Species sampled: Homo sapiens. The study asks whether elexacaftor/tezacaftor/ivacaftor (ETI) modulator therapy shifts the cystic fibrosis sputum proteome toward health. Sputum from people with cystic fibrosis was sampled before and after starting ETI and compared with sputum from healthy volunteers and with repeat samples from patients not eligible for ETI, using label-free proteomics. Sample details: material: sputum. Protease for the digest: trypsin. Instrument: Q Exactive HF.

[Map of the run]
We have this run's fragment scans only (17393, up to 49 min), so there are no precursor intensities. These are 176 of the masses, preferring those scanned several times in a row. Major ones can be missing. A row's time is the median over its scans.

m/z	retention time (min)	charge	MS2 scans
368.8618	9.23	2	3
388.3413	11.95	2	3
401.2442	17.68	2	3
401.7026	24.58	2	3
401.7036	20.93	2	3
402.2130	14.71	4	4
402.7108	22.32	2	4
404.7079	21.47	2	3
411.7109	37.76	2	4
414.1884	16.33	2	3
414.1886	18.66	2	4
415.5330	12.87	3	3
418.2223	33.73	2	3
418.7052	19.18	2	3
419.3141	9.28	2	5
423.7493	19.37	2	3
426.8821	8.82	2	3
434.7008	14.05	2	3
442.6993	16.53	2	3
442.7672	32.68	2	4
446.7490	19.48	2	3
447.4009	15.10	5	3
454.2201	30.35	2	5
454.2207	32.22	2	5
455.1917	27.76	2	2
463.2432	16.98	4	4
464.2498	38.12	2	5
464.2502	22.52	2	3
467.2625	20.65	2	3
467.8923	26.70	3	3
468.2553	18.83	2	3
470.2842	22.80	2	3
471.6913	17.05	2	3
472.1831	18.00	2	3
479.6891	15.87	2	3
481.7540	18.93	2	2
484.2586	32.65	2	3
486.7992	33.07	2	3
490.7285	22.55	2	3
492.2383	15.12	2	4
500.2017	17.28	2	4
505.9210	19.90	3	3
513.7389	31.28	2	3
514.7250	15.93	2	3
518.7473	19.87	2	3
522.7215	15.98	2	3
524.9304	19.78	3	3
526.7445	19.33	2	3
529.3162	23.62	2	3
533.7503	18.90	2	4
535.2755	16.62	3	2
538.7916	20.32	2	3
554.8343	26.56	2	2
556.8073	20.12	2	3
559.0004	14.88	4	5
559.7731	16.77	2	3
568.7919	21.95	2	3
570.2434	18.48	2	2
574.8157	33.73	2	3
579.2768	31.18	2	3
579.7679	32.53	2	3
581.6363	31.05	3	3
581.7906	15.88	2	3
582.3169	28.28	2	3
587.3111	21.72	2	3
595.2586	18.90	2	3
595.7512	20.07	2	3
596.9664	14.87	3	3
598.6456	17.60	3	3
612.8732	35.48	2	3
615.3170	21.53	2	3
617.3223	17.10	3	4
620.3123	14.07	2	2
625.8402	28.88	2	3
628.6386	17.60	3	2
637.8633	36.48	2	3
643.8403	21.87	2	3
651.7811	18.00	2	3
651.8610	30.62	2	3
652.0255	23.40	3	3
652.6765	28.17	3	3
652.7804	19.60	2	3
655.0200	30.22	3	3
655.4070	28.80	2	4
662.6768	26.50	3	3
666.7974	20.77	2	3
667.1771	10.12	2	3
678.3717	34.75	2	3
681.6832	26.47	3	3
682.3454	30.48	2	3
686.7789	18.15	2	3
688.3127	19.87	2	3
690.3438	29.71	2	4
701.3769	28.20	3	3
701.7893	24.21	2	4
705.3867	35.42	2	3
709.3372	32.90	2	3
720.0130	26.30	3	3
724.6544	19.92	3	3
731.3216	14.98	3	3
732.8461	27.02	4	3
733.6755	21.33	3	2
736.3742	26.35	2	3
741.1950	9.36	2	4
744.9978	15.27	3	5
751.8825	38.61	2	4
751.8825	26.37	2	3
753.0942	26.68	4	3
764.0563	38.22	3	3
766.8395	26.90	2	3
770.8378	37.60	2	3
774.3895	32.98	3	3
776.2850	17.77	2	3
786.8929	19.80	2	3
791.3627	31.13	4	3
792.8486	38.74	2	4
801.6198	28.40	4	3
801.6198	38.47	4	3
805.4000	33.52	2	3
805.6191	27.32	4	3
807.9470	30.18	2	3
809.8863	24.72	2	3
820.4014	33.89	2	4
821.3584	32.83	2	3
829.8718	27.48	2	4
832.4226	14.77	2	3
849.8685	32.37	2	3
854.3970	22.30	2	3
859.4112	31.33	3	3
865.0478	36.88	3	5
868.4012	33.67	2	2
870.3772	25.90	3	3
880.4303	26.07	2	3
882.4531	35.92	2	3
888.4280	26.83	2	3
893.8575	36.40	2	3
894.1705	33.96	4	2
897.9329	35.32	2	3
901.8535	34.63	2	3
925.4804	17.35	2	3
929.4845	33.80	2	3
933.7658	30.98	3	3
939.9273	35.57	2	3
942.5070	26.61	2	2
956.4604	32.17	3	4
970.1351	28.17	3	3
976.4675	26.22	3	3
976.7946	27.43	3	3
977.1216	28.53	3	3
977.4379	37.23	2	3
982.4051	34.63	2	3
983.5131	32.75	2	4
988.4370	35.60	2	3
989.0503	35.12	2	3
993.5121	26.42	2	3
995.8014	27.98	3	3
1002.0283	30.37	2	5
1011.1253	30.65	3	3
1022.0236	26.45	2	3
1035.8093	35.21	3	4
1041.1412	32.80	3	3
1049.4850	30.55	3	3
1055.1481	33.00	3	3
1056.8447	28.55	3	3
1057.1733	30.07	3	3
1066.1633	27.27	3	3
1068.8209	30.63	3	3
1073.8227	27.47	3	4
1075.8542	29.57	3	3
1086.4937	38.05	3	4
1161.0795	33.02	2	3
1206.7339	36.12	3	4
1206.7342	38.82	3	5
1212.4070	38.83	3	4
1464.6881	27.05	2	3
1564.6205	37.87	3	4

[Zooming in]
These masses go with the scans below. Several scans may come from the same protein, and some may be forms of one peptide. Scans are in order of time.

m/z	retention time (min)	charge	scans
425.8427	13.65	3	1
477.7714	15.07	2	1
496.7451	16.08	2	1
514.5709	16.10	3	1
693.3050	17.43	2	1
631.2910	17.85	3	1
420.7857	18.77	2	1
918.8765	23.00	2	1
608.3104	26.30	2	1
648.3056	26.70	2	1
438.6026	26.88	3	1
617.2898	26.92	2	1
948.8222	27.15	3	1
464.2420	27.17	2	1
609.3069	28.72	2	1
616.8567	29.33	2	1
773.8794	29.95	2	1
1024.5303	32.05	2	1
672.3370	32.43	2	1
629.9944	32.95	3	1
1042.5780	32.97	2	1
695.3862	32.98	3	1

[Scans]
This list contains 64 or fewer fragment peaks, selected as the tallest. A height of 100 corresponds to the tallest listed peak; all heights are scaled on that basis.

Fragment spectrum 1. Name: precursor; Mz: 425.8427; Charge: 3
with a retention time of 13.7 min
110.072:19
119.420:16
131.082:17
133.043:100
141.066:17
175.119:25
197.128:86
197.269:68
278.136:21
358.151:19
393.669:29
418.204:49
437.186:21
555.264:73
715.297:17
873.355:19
Candidate: ELC(cam)SAC(cam)HNER
How sure: very high, 99%
Peak assignments: Imm-C(cam) at 133.043; y4 at 555.264; y3 at 418.204; y6++ at 393.669; y1 at 175.119; y4++ at 278.136; y7++ at 437.186; Imm-H at 110.072; y5++ at 358.151; y5 at 715.297

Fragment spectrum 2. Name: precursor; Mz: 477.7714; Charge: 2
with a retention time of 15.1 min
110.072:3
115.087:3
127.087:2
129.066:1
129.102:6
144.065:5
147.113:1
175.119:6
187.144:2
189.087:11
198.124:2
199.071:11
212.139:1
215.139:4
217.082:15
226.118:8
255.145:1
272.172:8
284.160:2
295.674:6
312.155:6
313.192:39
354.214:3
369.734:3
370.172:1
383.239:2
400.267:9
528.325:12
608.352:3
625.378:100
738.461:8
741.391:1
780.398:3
Candidate: SELLSHLR
How sure: moderate, 80%
Peak assignments: y5 at 625.378; y5++ at 313.192; b2 at 217.082; a2 at 189.087; b2-H2O at 199.071; y6 at 738.461; b3-H2O at 312.155; y1 at 175.119; y5-NH3 at 608.352; y6++ at 369.734; Imm-H at 110.072

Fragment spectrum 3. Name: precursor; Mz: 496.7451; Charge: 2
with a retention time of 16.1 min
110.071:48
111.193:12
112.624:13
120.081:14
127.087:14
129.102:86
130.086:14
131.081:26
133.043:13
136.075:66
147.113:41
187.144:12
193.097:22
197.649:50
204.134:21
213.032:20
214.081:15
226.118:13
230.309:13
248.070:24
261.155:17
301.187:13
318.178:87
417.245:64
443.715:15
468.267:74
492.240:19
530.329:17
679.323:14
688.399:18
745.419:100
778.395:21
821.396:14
Candidate: SC(cam)GSAIVGGGK
How sure: very high, 99%
Peak assignments: y9 at 745.419; y4 at 318.178; y1-H2O at 129.102; y5 at 417.245; y1 at 147.113; b2 at 248.070; y2 at 204.134; y8 at 688.399; y6 at 530.329; y3 at 261.155; y1-NH3 at 130.086; y7++ at 301.187; Imm-C(cam) at 133.043

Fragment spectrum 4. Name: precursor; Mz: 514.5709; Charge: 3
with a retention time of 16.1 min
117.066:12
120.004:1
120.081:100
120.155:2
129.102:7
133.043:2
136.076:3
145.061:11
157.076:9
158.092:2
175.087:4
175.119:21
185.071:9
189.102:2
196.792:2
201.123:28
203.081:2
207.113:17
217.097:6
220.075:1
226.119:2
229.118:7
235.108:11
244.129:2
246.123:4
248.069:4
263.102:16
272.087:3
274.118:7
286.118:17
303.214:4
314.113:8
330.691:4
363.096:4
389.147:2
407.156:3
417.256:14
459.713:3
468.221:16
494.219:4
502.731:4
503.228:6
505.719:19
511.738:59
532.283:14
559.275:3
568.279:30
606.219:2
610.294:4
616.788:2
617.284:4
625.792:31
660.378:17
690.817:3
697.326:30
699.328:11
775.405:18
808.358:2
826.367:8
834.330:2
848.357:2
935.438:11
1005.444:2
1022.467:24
Candidate: GSFDISC(cam)DKDNKR
How sure: very high, 99%
Peak assignments: Imm-F at 120.081; y8++ at 511.738; y10++ at 625.792; y9++ at 568.279; internal-IS at 201.123; y8 at 1022.467; y1 at 175.119; b9++ at 505.719; y6 at 775.405; y5 at 660.378; internal-SF-CO at 207.113; y7++ at 468.221; internal-FD at 263.102; y4 at 532.283; y3 at 417.256; a2 at 117.066; b2 at 145.061; y11++ at 699.328; internal-SF at 235.108; y7 at 935.438; b3-H2O at 274.118; internal-DI at 229.118; internal-SF-H2O at 217.097; y8-NH3++ at 503.228; internal-SC(cam) at 248.069; y8-H2O++ at 502.731; y5++ at 330.691; y2 at 303.214; internal-SC(cam)D at 363.096; y10-NH3++ at 617.284; b4 at 407.156; y7-NH3++ at 459.713; y11-NH3++ at 690.817; y9-H2O++ at 559.275; Imm-C(cam) at 133.043; internal-DK at 244.129; y10-H2O++ at 616.788; y1-NH3 at 158.092; y8-NH3 at 1005.444; b4-H2O at 389.147; internal-SC(cam)-CO at 220.075

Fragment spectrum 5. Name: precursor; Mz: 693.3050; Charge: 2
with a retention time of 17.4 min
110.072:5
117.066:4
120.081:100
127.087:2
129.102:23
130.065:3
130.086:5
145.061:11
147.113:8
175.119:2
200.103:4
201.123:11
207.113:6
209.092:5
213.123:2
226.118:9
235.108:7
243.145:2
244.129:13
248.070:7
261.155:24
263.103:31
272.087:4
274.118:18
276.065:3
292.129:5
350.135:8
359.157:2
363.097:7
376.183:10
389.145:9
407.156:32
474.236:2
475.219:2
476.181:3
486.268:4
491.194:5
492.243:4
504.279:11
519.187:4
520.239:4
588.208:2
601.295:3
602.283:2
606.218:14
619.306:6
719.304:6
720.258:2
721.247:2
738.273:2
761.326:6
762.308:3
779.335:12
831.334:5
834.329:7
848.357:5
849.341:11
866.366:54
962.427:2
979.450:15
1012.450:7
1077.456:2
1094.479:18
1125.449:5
Against scan 4, this peptide measures about 156.10 Da lighter. The peaks in common include scan 4's b2 and b4. Shifted by that mass: that scan's y2 to 147.113 (y1 here), y3 to 261.155 (y2 here), y4 to 376.183 (y3 here), y5 to 504.279 (y4 here), y6 to 619.306 (y5 here).
Candidate: GSFDISC(cam)DKDNK
How sure: very high, 99%
Peak assignments: Imm-F at 120.081; y7 at 866.366; b4 at 407.156; internal-FD at 263.103; y2 at 261.155; y1-H2O at 129.102; y9 at 1094.479; b3-H2O at 274.118; y8 at 979.450; y2-NH3 at 244.129; y6 at 779.335; y4 at 504.279; y7-NH3 at 849.341; b2 at 145.061; internal-IS at 201.123; y3 at 376.183; b4-H2O at 389.145; y1 at 147.113; internal-SFD at 350.135; internal-SF at 235.108; internal-SC(cam) at 248.070; internal-SC(cam)D at 363.097; internal-SF-CO at 207.113; y5 at 619.306; y6-H2O at 761.326; y1-NH3 at 130.086; b10 at 1125.449; b3 at 292.129; y7-H2O at 848.357; internal-SC(cam)DK at 491.194; b5 at 520.239; y4-H2O at 486.268; a2 at 117.066; a5 at 492.243; internal-C(cam)DKD at 519.187; internal-C(cam)D at 276.065; y6-NH3 at 762.308; internal-DISC(cam) at 476.181; y5-H2O at 601.295; y8-NH3 at 962.427; y9-NH3 at 1077.456; y2-H2O at 243.145; y5-NH3 at 602.283; y3-NH3 at 359.157

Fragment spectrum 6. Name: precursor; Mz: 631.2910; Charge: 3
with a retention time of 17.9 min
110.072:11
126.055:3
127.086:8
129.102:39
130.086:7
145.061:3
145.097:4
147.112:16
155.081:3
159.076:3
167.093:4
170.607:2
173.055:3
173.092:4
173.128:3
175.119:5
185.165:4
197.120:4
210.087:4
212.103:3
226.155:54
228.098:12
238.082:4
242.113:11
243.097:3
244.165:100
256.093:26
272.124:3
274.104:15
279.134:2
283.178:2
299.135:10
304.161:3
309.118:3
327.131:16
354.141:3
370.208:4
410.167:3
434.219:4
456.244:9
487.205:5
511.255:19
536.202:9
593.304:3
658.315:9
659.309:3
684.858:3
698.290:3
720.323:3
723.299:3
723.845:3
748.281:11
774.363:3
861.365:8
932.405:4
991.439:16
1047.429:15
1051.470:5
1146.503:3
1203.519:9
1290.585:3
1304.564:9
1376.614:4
Candidate: DGTATGVDAIC(cam)THHPDPK
How sure: very high, 99%
Peak assignments: y2 at 244.165; y2-H2O at 226.155; y1-H2O at 129.102; b3-H2O at 256.093; y1 at 147.112; y8 at 991.439; b4-H2O at 327.131; b3 at 274.104; Imm-H at 110.072; internal-C(cam)THH at 536.202; y4 at 456.244; y1-NH3 at 130.086; internal-HHPD at 487.205; internal-TA at 173.092; internal-TA-CO at 145.097; y14++ at 774.363; internal-GVD at 272.124; y5 at 593.304; b2 at 173.055; y11 at 1290.585; a2 at 145.061; y13++ at 723.845; internal-TA-H2O at 155.081; internal-GT at 159.076

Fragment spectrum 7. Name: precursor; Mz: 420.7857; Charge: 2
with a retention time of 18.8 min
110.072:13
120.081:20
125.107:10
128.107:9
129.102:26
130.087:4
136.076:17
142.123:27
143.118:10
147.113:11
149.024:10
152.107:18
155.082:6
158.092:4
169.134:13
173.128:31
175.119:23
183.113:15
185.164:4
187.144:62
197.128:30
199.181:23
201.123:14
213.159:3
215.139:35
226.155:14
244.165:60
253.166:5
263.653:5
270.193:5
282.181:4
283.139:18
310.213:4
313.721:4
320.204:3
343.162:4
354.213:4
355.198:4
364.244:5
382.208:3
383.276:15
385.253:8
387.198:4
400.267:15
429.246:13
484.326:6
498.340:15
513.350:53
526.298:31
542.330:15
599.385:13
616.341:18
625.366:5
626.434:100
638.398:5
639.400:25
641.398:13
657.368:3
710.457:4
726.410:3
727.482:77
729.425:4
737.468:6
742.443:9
Candidate: LTLLRPK
How sure: very high, 99%
Peak assignments: y5 at 626.434; y6 at 727.482; a2 at 187.144; y2 at 244.165; y4 at 513.350; b2 at 215.139; b2-H2O at 197.128; y1-H2O at 129.102; internal-LLR at 383.276; y3 at 400.267; y2-H2O at 226.155; y1 at 147.113; internal-TLLR at 484.326; internal-LR at 270.193; y6++ at 364.244; b3-H2O at 310.213; y5++ at 313.721; y1-NH3 at 130.087; y6-NH3 at 710.457

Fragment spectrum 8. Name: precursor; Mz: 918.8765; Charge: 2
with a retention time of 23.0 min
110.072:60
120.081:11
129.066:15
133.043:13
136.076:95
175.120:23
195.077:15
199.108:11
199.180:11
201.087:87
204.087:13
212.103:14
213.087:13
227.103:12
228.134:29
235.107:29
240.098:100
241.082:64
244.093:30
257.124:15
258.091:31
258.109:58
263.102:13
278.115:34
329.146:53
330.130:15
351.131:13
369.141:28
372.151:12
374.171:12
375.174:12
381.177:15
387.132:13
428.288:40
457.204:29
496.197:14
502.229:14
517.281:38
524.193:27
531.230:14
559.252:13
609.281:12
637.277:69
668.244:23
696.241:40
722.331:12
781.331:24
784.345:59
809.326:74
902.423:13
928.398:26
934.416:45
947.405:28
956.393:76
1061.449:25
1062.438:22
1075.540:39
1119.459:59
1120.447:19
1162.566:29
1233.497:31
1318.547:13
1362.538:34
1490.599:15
Candidate: GDPEC(cam)HLFYNEQQEA
How sure: very high, 99%
Peak assignments: Imm-Y at 136.076; y2-H2O at 201.087; b8 at 956.393; b7 at 809.326; internal-PEC(cam)HL at 637.277; Imm-H at 110.072; b9 at 1119.459; internal-PEC(cam)HLF at 784.345; y3-H2O at 329.146; b6 at 696.241; b11 at 1362.538; b10 at 1233.497; y4-H2O at 457.204; internal-PEC(cam)H at 524.193; a8 at 928.398; a7 at 781.331; a6 at 668.244; b12 at 1490.599; y3-NH3 at 330.130; Imm-C(cam) at 133.043; internal-PEC(cam) at 387.132; internal-NEQ at 372.151; Imm-F at 120.081

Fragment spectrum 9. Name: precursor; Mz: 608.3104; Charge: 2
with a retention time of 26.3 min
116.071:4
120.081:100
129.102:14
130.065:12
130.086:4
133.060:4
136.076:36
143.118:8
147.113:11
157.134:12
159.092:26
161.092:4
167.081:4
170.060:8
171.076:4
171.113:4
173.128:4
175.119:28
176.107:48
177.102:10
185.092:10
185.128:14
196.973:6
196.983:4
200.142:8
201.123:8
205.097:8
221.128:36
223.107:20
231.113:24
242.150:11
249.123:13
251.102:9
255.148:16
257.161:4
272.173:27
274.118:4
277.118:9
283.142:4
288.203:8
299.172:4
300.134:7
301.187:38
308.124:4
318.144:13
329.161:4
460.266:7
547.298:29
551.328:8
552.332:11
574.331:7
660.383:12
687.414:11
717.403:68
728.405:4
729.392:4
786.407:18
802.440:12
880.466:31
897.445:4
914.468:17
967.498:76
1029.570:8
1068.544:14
Candidate: FTSYGISWVR
How sure: very high, 99%
Peak assignments: Imm-F at 120.081; y8 at 967.498; y6 at 717.403; a2 at 221.128; Imm-Y at 136.076; y7 at 880.466; y4 at 547.298; y1 at 175.119; Imm-W at 159.092; b2-H2O at 231.113; internal-SY-CO at 223.107; y9 at 1068.544; b2 at 249.123; b3-H2O at 318.144; y5 at 660.383; internal-SY at 251.102; internal-GI-CO at 143.118; internal-IS at 201.123; y3 at 460.266; internal-IS-CO at 173.128; internal-SYG at 308.124; y2-NH3 at 257.161; internal-SW at 274.118; internal-GI at 171.113

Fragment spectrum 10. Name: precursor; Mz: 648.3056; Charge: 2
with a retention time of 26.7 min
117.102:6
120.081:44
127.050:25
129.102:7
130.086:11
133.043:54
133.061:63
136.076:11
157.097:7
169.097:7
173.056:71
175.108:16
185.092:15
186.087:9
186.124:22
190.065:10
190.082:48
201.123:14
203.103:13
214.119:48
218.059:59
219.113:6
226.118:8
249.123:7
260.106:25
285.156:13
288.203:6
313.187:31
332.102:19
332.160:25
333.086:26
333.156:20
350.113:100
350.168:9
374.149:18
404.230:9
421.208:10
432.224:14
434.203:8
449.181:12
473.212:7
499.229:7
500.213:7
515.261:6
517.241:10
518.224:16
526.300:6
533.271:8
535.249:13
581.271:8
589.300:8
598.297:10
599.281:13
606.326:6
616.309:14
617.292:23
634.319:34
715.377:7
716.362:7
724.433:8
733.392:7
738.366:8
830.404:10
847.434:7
Candidate: TTFANVVNVC(cam)GN
How sure: very high, 99%
Peak assignments: y3 at 350.113; y2-NH3 at 173.056; y1 at 133.061; internal-C(cam)G at 218.059; Imm-C(cam) at 133.043; y2 at 190.082; internal-NV at 214.119; Imm-F at 120.081; b6 at 634.319; internal-NVV at 313.187; y3-NH3 at 333.086; internal-VC(cam) at 260.106; b3-H2O at 332.160; b6-NH3 at 617.292; internal-NV-CO at 186.124; internal-FAN at 333.156; y3-H2O at 332.102; internal-NVC(cam) at 374.149; b5-NH3 at 518.224; a2 at 175.108; b2-H2O at 185.092; internal-FANV at 432.224; b6-H2O at 616.309; internal-ANV at 285.156; b2 at 203.103; b5 at 535.249; y4 at 449.181; internal-C(cam)G-CO at 190.065; b5-H2O at 517.241; b4 at 421.208; b8-NH3 at 830.404; b3 at 350.168; internal-AN at 186.087; internal-TFAN at 434.203; internal-TF at 249.123; b7-H2O at 715.377; b7 at 733.392; b8 at 847.434; b7-NH3 at 716.362; internal-FA at 219.113; a6 at 606.326

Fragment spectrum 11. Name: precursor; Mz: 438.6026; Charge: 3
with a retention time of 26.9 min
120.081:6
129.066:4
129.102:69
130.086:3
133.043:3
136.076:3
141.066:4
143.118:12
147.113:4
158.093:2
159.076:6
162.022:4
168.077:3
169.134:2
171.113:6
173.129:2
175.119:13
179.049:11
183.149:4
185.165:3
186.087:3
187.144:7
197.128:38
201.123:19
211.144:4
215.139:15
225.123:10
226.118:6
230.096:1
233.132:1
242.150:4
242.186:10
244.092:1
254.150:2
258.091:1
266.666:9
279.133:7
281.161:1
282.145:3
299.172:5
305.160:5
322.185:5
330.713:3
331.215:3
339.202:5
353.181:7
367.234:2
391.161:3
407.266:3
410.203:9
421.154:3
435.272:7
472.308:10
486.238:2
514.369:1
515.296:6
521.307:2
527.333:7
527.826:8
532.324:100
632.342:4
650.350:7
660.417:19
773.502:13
Candidate: ELQGLLKPLFR
How sure: very high, 99%
Peak assignments: y4 at 532.324; y5 at 660.417; a2 at 215.139; y1 at 175.119; y6 at 773.502; internal-GL-CO at 143.118; b2-H2O at 225.123; y8++ at 472.308; internal-LK at 242.186; y4++ at 266.666; b4-H2O at 410.203; y9-NH3++ at 527.826; y3 at 435.272; b3-H2O at 353.181; y4-NH3 at 515.296; Imm-F at 120.081; internal-GL at 171.113; y2-NH3 at 305.160; y2 at 322.185; internal-LQG at 299.172; internal-PL at 211.144; internal-PL-CO at 183.149; internal-LQ at 242.150; y5++ at 330.713; internal-QG at 186.087; y1-NH3 at 158.093

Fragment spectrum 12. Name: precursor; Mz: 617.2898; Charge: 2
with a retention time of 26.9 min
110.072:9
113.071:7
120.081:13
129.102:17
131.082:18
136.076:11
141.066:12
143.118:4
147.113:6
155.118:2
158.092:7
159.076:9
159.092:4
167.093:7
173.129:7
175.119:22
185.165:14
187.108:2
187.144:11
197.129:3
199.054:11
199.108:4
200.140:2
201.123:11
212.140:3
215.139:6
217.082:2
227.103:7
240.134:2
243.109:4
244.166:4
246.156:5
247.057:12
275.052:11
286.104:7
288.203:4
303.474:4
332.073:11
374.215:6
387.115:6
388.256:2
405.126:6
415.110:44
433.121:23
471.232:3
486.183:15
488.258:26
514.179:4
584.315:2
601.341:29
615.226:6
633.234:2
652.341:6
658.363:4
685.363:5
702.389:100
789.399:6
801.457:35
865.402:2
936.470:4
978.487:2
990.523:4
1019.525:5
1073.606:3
Candidate: C(pyrocam)MGTVTLNQAR
How sure: moderate, 75%
Peak assignments: y6 at 702.389; b4-H2O at 415.110; y7 at 801.457; y5 at 601.341; y4 at 488.258; b4 at 433.121; y1 at 175.119; internal-GT-CO at 131.082; internal-GT-H2O at 141.066; a2 at 247.057; b3 at 332.073; b2 at 275.052; internal-TV at 201.123; internal-TL-CO at 187.144; internal-GT at 159.076; internal-TV-CO at 173.129; y1-NH3 at 158.092; y3 at 374.215; a4 at 405.126; b6-H2O at 615.226; internal-TL at 215.139; y2 at 246.156; y6-NH3 at 685.363; b5-H2O at 514.179; internal-NQ at 243.109; internal-TL-H2O at 197.129; y4-NH3 at 471.232; b6 at 633.234; y5-NH3 at 584.315

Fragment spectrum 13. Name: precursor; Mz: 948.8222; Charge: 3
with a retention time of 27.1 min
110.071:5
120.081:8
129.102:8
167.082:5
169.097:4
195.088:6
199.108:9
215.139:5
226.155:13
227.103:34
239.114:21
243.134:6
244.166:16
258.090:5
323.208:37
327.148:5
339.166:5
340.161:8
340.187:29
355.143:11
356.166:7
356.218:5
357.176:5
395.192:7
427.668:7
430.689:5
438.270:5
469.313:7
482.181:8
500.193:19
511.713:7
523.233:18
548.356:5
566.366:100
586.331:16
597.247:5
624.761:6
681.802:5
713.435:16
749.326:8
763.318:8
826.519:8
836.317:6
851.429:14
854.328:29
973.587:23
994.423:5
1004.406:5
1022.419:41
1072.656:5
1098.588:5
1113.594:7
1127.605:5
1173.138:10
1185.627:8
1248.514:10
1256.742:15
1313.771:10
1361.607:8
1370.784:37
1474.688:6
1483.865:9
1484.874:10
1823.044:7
Candidate: THTC(cam)PPC(cam)PAPELLGGPSVFLFPPKPK
How sure: very high, 99%
Peak assignments: y5 at 566.366; b9 at 1022.419; internal-PPK at 323.208; y13 at 1370.784; internal-PE at 227.103; b7 at 854.328; internal-PEL at 340.187; y8 at 973.587; b2 at 239.114; b4 at 500.193; internal-PPC(cam)PA at 523.233; y2 at 244.166; y6 at 713.435; y11 at 1256.742; y2-H2O at 226.155; internal-C(cam)PP at 355.143; y22++ at 1173.138; y14 iso1 at 1484.874; b11 at 1248.514; y12 at 1313.771; y14 at 1483.865; internal-PE-CO at 199.108; y7 at 826.519; b3 at 340.161; y1-H2O at 129.102; b4-H2O at 482.181; b12 at 1361.607; Imm-F at 120.081; y4 at 469.313; b9++ at 511.713; y17 at 1823.044; internal-PAPE at 395.192; b7++ at 427.668; internal-EL at 243.134; b11++ at 624.761; b7-H2O at 836.317; b13 at 1474.688; b9-H2O at 1004.406; b5 at 597.247; y9 at 1072.656; internal-EL-CO at 215.139; Imm-H at 110.071; internal-ELL at 356.218; internal-C(cam)P at 258.090; a9 at 994.423; internal-PA at 169.097

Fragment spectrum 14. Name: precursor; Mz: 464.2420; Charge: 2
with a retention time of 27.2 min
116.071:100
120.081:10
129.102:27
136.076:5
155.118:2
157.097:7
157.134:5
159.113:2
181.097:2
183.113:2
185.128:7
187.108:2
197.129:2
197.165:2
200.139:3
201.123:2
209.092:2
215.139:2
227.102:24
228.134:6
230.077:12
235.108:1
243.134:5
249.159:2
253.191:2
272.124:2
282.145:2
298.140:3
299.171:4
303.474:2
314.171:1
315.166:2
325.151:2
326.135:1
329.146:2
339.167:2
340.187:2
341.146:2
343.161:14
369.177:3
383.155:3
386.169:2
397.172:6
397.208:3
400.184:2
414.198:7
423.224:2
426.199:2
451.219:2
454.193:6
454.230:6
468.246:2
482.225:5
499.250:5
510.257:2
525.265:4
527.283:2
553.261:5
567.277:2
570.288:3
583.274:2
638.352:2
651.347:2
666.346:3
Candidate: GVDNLALEP
How sure: very high, 98%
Peak assignments: y1 at 116.071; a2 at 129.102; y2-H2O at 227.102; internal-DNL at 343.161; internal-DN at 230.077; b2 at 157.097; internal-LA at 185.128; internal-DNLA at 414.198; internal-NL at 228.134; b5-NH3 at 482.225; internal-LA-CO at 157.134; b6-NH3 at 553.261; b5 at 499.250; internal-LE at 243.134; internal-NLA at 299.171; internal-NL-CO at 200.139; b6 at 570.288; b7-NH3 at 666.346; internal-LE-CO at 215.139; b3 at 272.124; b4 at 386.169; y3-H2O at 340.187; internal-VDN at 329.146; y6-H2O at 638.352; internal-ALE at 314.171

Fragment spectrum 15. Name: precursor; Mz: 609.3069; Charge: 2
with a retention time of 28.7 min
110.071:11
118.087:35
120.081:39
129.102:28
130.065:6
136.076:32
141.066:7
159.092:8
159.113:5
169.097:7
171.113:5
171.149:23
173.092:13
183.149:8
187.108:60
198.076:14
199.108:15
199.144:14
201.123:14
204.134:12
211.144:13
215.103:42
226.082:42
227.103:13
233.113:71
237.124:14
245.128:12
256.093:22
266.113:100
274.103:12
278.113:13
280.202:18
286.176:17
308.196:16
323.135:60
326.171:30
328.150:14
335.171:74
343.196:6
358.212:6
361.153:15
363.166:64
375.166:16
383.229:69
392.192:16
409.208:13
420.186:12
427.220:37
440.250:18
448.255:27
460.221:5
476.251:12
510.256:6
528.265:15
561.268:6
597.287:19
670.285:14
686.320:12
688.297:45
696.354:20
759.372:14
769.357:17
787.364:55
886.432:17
Candidate: TPEVTC(cam)VVVDV
How sure: very high, 99%
Peak assignments: y2 at 233.113; b7 at 787.364; b6 at 688.297; y2-H2O at 215.103; b4 at 427.220; y1 at 118.087; internal-PEV at 326.171; b7-H2O at 769.357; b8 at 886.432; internal-VTC(cam) at 361.153; b5 at 528.265; b2 at 199.108; b3 at 328.150; b6-H2O at 670.285; a7 at 759.372; b4-H2O at 409.208; internal-PEVTC(cam)V at 686.320; b5-H2O at 510.256; a2 at 171.113; internal-VTC(cam)V at 460.221

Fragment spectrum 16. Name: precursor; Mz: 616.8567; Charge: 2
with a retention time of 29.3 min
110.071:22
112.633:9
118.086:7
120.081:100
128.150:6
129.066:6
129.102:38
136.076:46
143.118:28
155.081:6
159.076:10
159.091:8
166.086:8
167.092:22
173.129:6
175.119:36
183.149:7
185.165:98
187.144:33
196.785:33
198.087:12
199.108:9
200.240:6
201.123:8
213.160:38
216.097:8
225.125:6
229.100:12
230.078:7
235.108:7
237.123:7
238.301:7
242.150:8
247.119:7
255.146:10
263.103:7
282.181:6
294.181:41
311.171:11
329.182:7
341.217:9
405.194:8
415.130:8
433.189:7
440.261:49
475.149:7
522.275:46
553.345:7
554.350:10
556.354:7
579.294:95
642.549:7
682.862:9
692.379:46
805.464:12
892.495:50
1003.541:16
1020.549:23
Candidate: VLQSLLGPMFK
How sure: very high, 99%
Peak assignments: Imm-F at 120.081; a2 at 185.165; y5 at 579.294; y8 at 892.495; y4 at 522.275; y6 at 692.379; y2 at 294.181; b2 at 213.160; y1-H2O at 129.102; y9 at 1020.549; y7 at 805.464; internal-QS-H2O at 198.087; internal-PM at 229.100; internal-LQS-H2O at 311.171; b3 at 341.217; internal-SL at 201.123; internal-QS at 216.097; internal-LQ at 242.150; internal-GPMF at 433.189; internal-LQS at 329.182; internal-SL-CO at 173.129; internal-GP at 155.081

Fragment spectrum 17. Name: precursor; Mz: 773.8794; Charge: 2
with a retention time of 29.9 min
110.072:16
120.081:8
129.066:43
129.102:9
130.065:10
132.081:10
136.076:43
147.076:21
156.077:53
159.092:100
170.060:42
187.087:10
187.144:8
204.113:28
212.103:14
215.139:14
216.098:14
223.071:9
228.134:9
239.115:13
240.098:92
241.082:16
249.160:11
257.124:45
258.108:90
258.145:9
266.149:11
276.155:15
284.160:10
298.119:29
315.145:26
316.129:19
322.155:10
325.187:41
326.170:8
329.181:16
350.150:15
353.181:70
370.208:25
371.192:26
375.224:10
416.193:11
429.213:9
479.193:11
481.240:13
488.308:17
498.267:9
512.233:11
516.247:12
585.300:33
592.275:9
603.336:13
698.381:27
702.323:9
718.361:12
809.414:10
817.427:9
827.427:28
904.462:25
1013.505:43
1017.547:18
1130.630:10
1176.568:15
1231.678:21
Candidate: EQLYWELSQLTH
How sure: very high, 99%
Peak assignments: Imm-W at 159.092; b2-H2O at 240.098; b2 at 258.108; b3-H2O at 353.181; y1 at 156.077; y2 at 257.124; Imm-Y at 136.076; y8 at 1013.505; y5 at 585.300; internal-WE-H2O at 298.119; y7 at 827.427; y6 at 698.381; b3 at 371.192; y3 at 370.208; internal-WE at 316.129; b2-NH3 at 241.082; Imm-H at 110.072; internal-LSQ at 329.181; y9 at 1176.568; internal-YW at 350.150; internal-SQ at 216.098; internal-LT at 215.139; y4-NH3 at 481.240; y2-H2O at 239.115; b4-H2O at 516.247; internal-YWE at 479.193; y7-H2O at 809.414; internal-YW-CO at 322.155; b5-H2O at 702.323; internal-WEL at 429.213; internal-LYWE at 592.275; y4 at 498.267; internal-LT-CO at 187.144

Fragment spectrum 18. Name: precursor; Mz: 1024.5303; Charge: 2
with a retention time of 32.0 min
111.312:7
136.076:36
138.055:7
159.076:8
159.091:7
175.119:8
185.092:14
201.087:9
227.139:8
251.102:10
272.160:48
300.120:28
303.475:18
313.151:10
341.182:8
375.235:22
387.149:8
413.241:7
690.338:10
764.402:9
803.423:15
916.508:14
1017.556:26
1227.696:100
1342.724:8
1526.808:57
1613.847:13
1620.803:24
Candidate: SALYSPSDPLTLLQ(deam)ADTVR
How sure: high, 95%
Peak assignments: y11 at 1227.696; y14 at 1526.808; b3 at 272.160; Imm-Y at 136.076; internal-PSD at 300.120; y9 at 1017.556; y3 at 375.235; y7 at 803.423; internal-SP at 185.092; y8 at 916.508; y15 at 1613.847; internal-YS at 251.102; y6 at 690.338; internal-Q(deam)A at 201.087; b2 at 159.076; y12 at 1342.724; internal-SPSD at 387.149; y1 at 175.119

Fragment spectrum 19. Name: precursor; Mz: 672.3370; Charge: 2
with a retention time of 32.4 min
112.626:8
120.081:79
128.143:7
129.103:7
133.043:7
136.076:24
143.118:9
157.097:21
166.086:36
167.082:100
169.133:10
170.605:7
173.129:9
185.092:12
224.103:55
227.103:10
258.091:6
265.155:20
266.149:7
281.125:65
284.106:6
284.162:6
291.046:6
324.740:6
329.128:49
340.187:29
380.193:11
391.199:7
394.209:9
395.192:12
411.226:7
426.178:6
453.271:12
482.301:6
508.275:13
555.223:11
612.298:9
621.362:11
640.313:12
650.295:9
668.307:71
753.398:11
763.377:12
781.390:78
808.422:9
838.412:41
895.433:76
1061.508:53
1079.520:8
Candidate: C(cam)PAPELLGGPSVF
How sure: very high, 98%
Peak assignments: internal-PS-H2O at 167.082; Imm-F at 120.081; b7 at 781.390; b9 at 895.433; b6 at 668.307; b11-H2O at 1061.508; b3 at 329.128; b8 at 838.412; y1 at 166.086; internal-PEL at 340.187; internal-PS-CO at 157.097; y2 at 265.155; internal-PAPEL at 508.275; internal-PELL at 453.271; b7-H2O at 763.377; internal-PAPE at 395.192; internal-PS at 185.092; a6 at 640.313; b5 at 555.223; a7 at 753.398; internal-PAPELL at 621.362; internal-PE at 227.103; b6-H2O at 650.295; b11 at 1079.520; internal-PAP at 266.149; internal-APEL at 411.226; a1 at 133.043; b4 at 426.178; b2 at 258.091; internal-PSV at 284.162

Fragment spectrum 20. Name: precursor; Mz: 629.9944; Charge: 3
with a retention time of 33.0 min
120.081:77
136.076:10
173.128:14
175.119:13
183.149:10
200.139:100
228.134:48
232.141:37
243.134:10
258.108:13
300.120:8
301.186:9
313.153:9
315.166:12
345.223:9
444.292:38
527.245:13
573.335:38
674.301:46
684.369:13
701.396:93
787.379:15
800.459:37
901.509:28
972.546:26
Candidate: (cam)-AVSTEELEATVQEVLGR
How sure: moderate, 75%
Peak assignments: a2 at 200.139; y6 at 701.396; b2 at 228.134; b6 at 674.301; y5 at 573.335; y4 at 444.292; y7 at 800.459; y2 at 232.141; y8 at 901.509; y9 at 972.546; b7 at 787.379; internal-QE at 258.108; y1 at 175.119; b5-H2O at 527.245; y6-NH3 at 684.369; b3 at 315.166; internal-EL at 243.134; y3 at 345.223

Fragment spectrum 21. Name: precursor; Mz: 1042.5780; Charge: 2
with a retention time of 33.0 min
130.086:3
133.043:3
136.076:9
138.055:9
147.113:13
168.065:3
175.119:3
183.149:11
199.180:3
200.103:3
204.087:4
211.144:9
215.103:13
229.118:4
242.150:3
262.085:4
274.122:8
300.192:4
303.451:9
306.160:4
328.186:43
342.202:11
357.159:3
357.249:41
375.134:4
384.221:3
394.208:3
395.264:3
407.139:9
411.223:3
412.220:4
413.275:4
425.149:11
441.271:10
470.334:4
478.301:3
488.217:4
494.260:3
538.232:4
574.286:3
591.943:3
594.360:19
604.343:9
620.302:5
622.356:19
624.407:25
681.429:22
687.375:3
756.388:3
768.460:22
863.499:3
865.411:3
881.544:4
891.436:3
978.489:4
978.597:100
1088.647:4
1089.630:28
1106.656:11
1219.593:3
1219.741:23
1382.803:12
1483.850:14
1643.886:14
Candidate: VDLLC(cam)TYLQPLSGPGLPIK
How sure: very high, 99%
Peak assignments: y10 at 978.597; b3 at 328.186; y3 at 357.249; y11-NH3 at 1089.630; y6 at 624.407; y12 at 1219.741; y7 at 681.429; y8 at 768.460; y15 at 1643.886; y14 at 1483.850; b2 at 215.103; y1 at 147.113; y13 at 1382.803; y11 at 1106.656; internal-DLL at 342.202; internal-PL-CO at 183.149; internal-C(cam)TY at 425.149; b4 at 441.271; internal-PL at 211.144; Imm-Y at 136.076; internal-C(cam)TY-H2O at 407.139; internal-LC(cam) at 274.122; b8 at 978.489; internal-C(cam)T at 262.085; internal-LC(cam)TY at 538.232; internal-DL at 229.118; y11-H2O at 1088.647; a3 at 300.192; y4 at 470.334; a4 at 413.275; y9 at 881.544; Imm-C(cam) at 133.043; internal-PGLPI at 478.301; b7 at 865.411; y1-NH3 at 130.086; internal-LQ at 242.150

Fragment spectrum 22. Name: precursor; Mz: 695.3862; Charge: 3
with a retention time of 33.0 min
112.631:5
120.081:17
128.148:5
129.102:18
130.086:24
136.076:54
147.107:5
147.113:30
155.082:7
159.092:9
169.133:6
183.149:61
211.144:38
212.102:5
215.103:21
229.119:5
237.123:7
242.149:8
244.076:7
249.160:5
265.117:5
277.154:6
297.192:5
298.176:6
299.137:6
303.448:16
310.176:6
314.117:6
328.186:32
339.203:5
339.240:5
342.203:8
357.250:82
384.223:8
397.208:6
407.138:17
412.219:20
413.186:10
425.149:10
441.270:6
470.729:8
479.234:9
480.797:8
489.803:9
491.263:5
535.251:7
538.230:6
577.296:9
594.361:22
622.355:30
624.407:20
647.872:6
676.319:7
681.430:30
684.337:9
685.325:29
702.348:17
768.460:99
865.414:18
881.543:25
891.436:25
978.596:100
The same neutral mass as scan 21, in a different charge state and at about the same time. Shared peaks include scan 21's b7, y1, y3, y6, y7, y8, y9 and y10.
Candidate: VDLLC(cam)TYLQPLSGPGLPIK
How sure: very high, 99%
Peak assignments: y10 at 978.596; y8 at 768.460; y3 at 357.250; internal-PL-CO at 183.149; Imm-Y at 136.076; internal-PL at 211.144; b3 at 328.186; y7 at 681.430; y1 at 147.113; y9 at 881.543; y1-NH3 at 130.086; b2 at 215.103; y6 at 624.407; y1-H2O at 129.102; b7 at 865.414; b6 at 702.348; internal-C(cam)TY-H2O at 407.138; internal-C(cam)TY at 425.149; y10++ at 489.803; b6-H2O at 684.337; y10-H2O++ at 480.797; internal-LQ at 242.149; internal-DLL at 342.203; internal-GP at 155.082; internal-TY-CO at 237.123; internal-SGPG at 299.137; internal-PLS at 298.176; internal-YL at 277.154; internal-LC(cam)TY at 538.230; b4 at 441.270; b3-H2O at 310.176; internal-DL at 229.119; internal-GPG at 212.102; internal-TY at 265.117; internal-LQP at 339.203; y3-H2O at 339.240; internal-YL-CO at 249.160

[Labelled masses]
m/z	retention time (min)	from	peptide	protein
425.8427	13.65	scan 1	ELC(cam)SAC(cam)HNER	QSOX1
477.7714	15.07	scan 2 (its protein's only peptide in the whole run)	SELLSHLR (uncertain)	PPARGC1B, if the peptide is right (rests on one peptide)
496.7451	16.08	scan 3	SC(cam)GSAIVGGGK	KRT4 (or a close relative), a contaminant
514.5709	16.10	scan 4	GSFDISC(cam)DKDNKR	CAMP
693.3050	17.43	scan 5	GSFDISC(cam)DKDNK	CAMP
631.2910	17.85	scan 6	DGTATGVDAIC(cam)THHPDPK	MUC16
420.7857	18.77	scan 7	LTLLRPK	MUC16
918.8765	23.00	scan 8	GDPEC(cam)HLFYNEQQEA	IGFBP2
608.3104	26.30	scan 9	FTSYGISWVR	IGHV1-18
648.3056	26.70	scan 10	TTFANVVNVC(cam)GN	RNASE2 (or a close relative)
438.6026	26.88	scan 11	ELQGLLKPLFR	MUC16
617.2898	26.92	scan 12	C(pyrocam)MGTVTLNQAR (uncertain)	CAMP, if the peptide is right
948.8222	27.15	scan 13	THTC(cam)PPC(cam)PAPELLGGPSVFLFPPKPK	Immunoglobulin gamma-1 heavy chain (P0DOX5) (or a close relative)
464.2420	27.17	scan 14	GVDNLALEP	SMIM22
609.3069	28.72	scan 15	TPEVTC(cam)VVVDV	Immunoglobulin gamma-1 heavy chain (P0DOX5) (or a close relative)
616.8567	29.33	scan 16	VLQSLLGPMFK	MUC16
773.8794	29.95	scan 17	EQLYWELSQLTH	MUC16
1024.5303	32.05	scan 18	SALYSPSDPLTLLQ(deam)ADTVR	QSOX1
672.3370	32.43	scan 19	C(cam)PAPELLGGPSVF	Immunoglobulin gamma-1 heavy chain (P0DOX5) (or a close relative)
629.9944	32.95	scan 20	(cam)-AVSTEELEATVQEVLGR (uncertain)	SMIM22, if the peptide is right
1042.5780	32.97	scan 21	VDLLC(cam)TYLQPLSGPGLPIK	MUC16
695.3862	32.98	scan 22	VDLLC(cam)TYLQPLSGPGLPIK	MUC16

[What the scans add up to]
- Scans 1 and 18: 2 peptides of Sulfhydryl oxidase 1 (QSOX1, O00391). These scans cover residues 33-51 and 507-516 of its 747 residues.
- Scans 4 and 5: 2 peptides of Cathelicidin antimicrobial peptide (CAMP, P49913). These scans cover residues 119-131 of its 170 residues. Scan 12 may belong here too.
- Scans 6, 7, 11, 16, 17, 21 and 22: 6 peptides of Mucin-16 (MUC16, Q8WXI7). These scans cover residues 12105-12115, 12730-12740, 12941-12952, 13533-13539, 13697-13714 and 13992-14010 of its 14507 residues.
- Scans 13, 15 and 19: 3 peptides of Immunoglobulin gamma-1 heavy chain (P0DOX5). These scans cover residues 225-250 and 258-268 of its 449 residues. Each could also come from a close relative.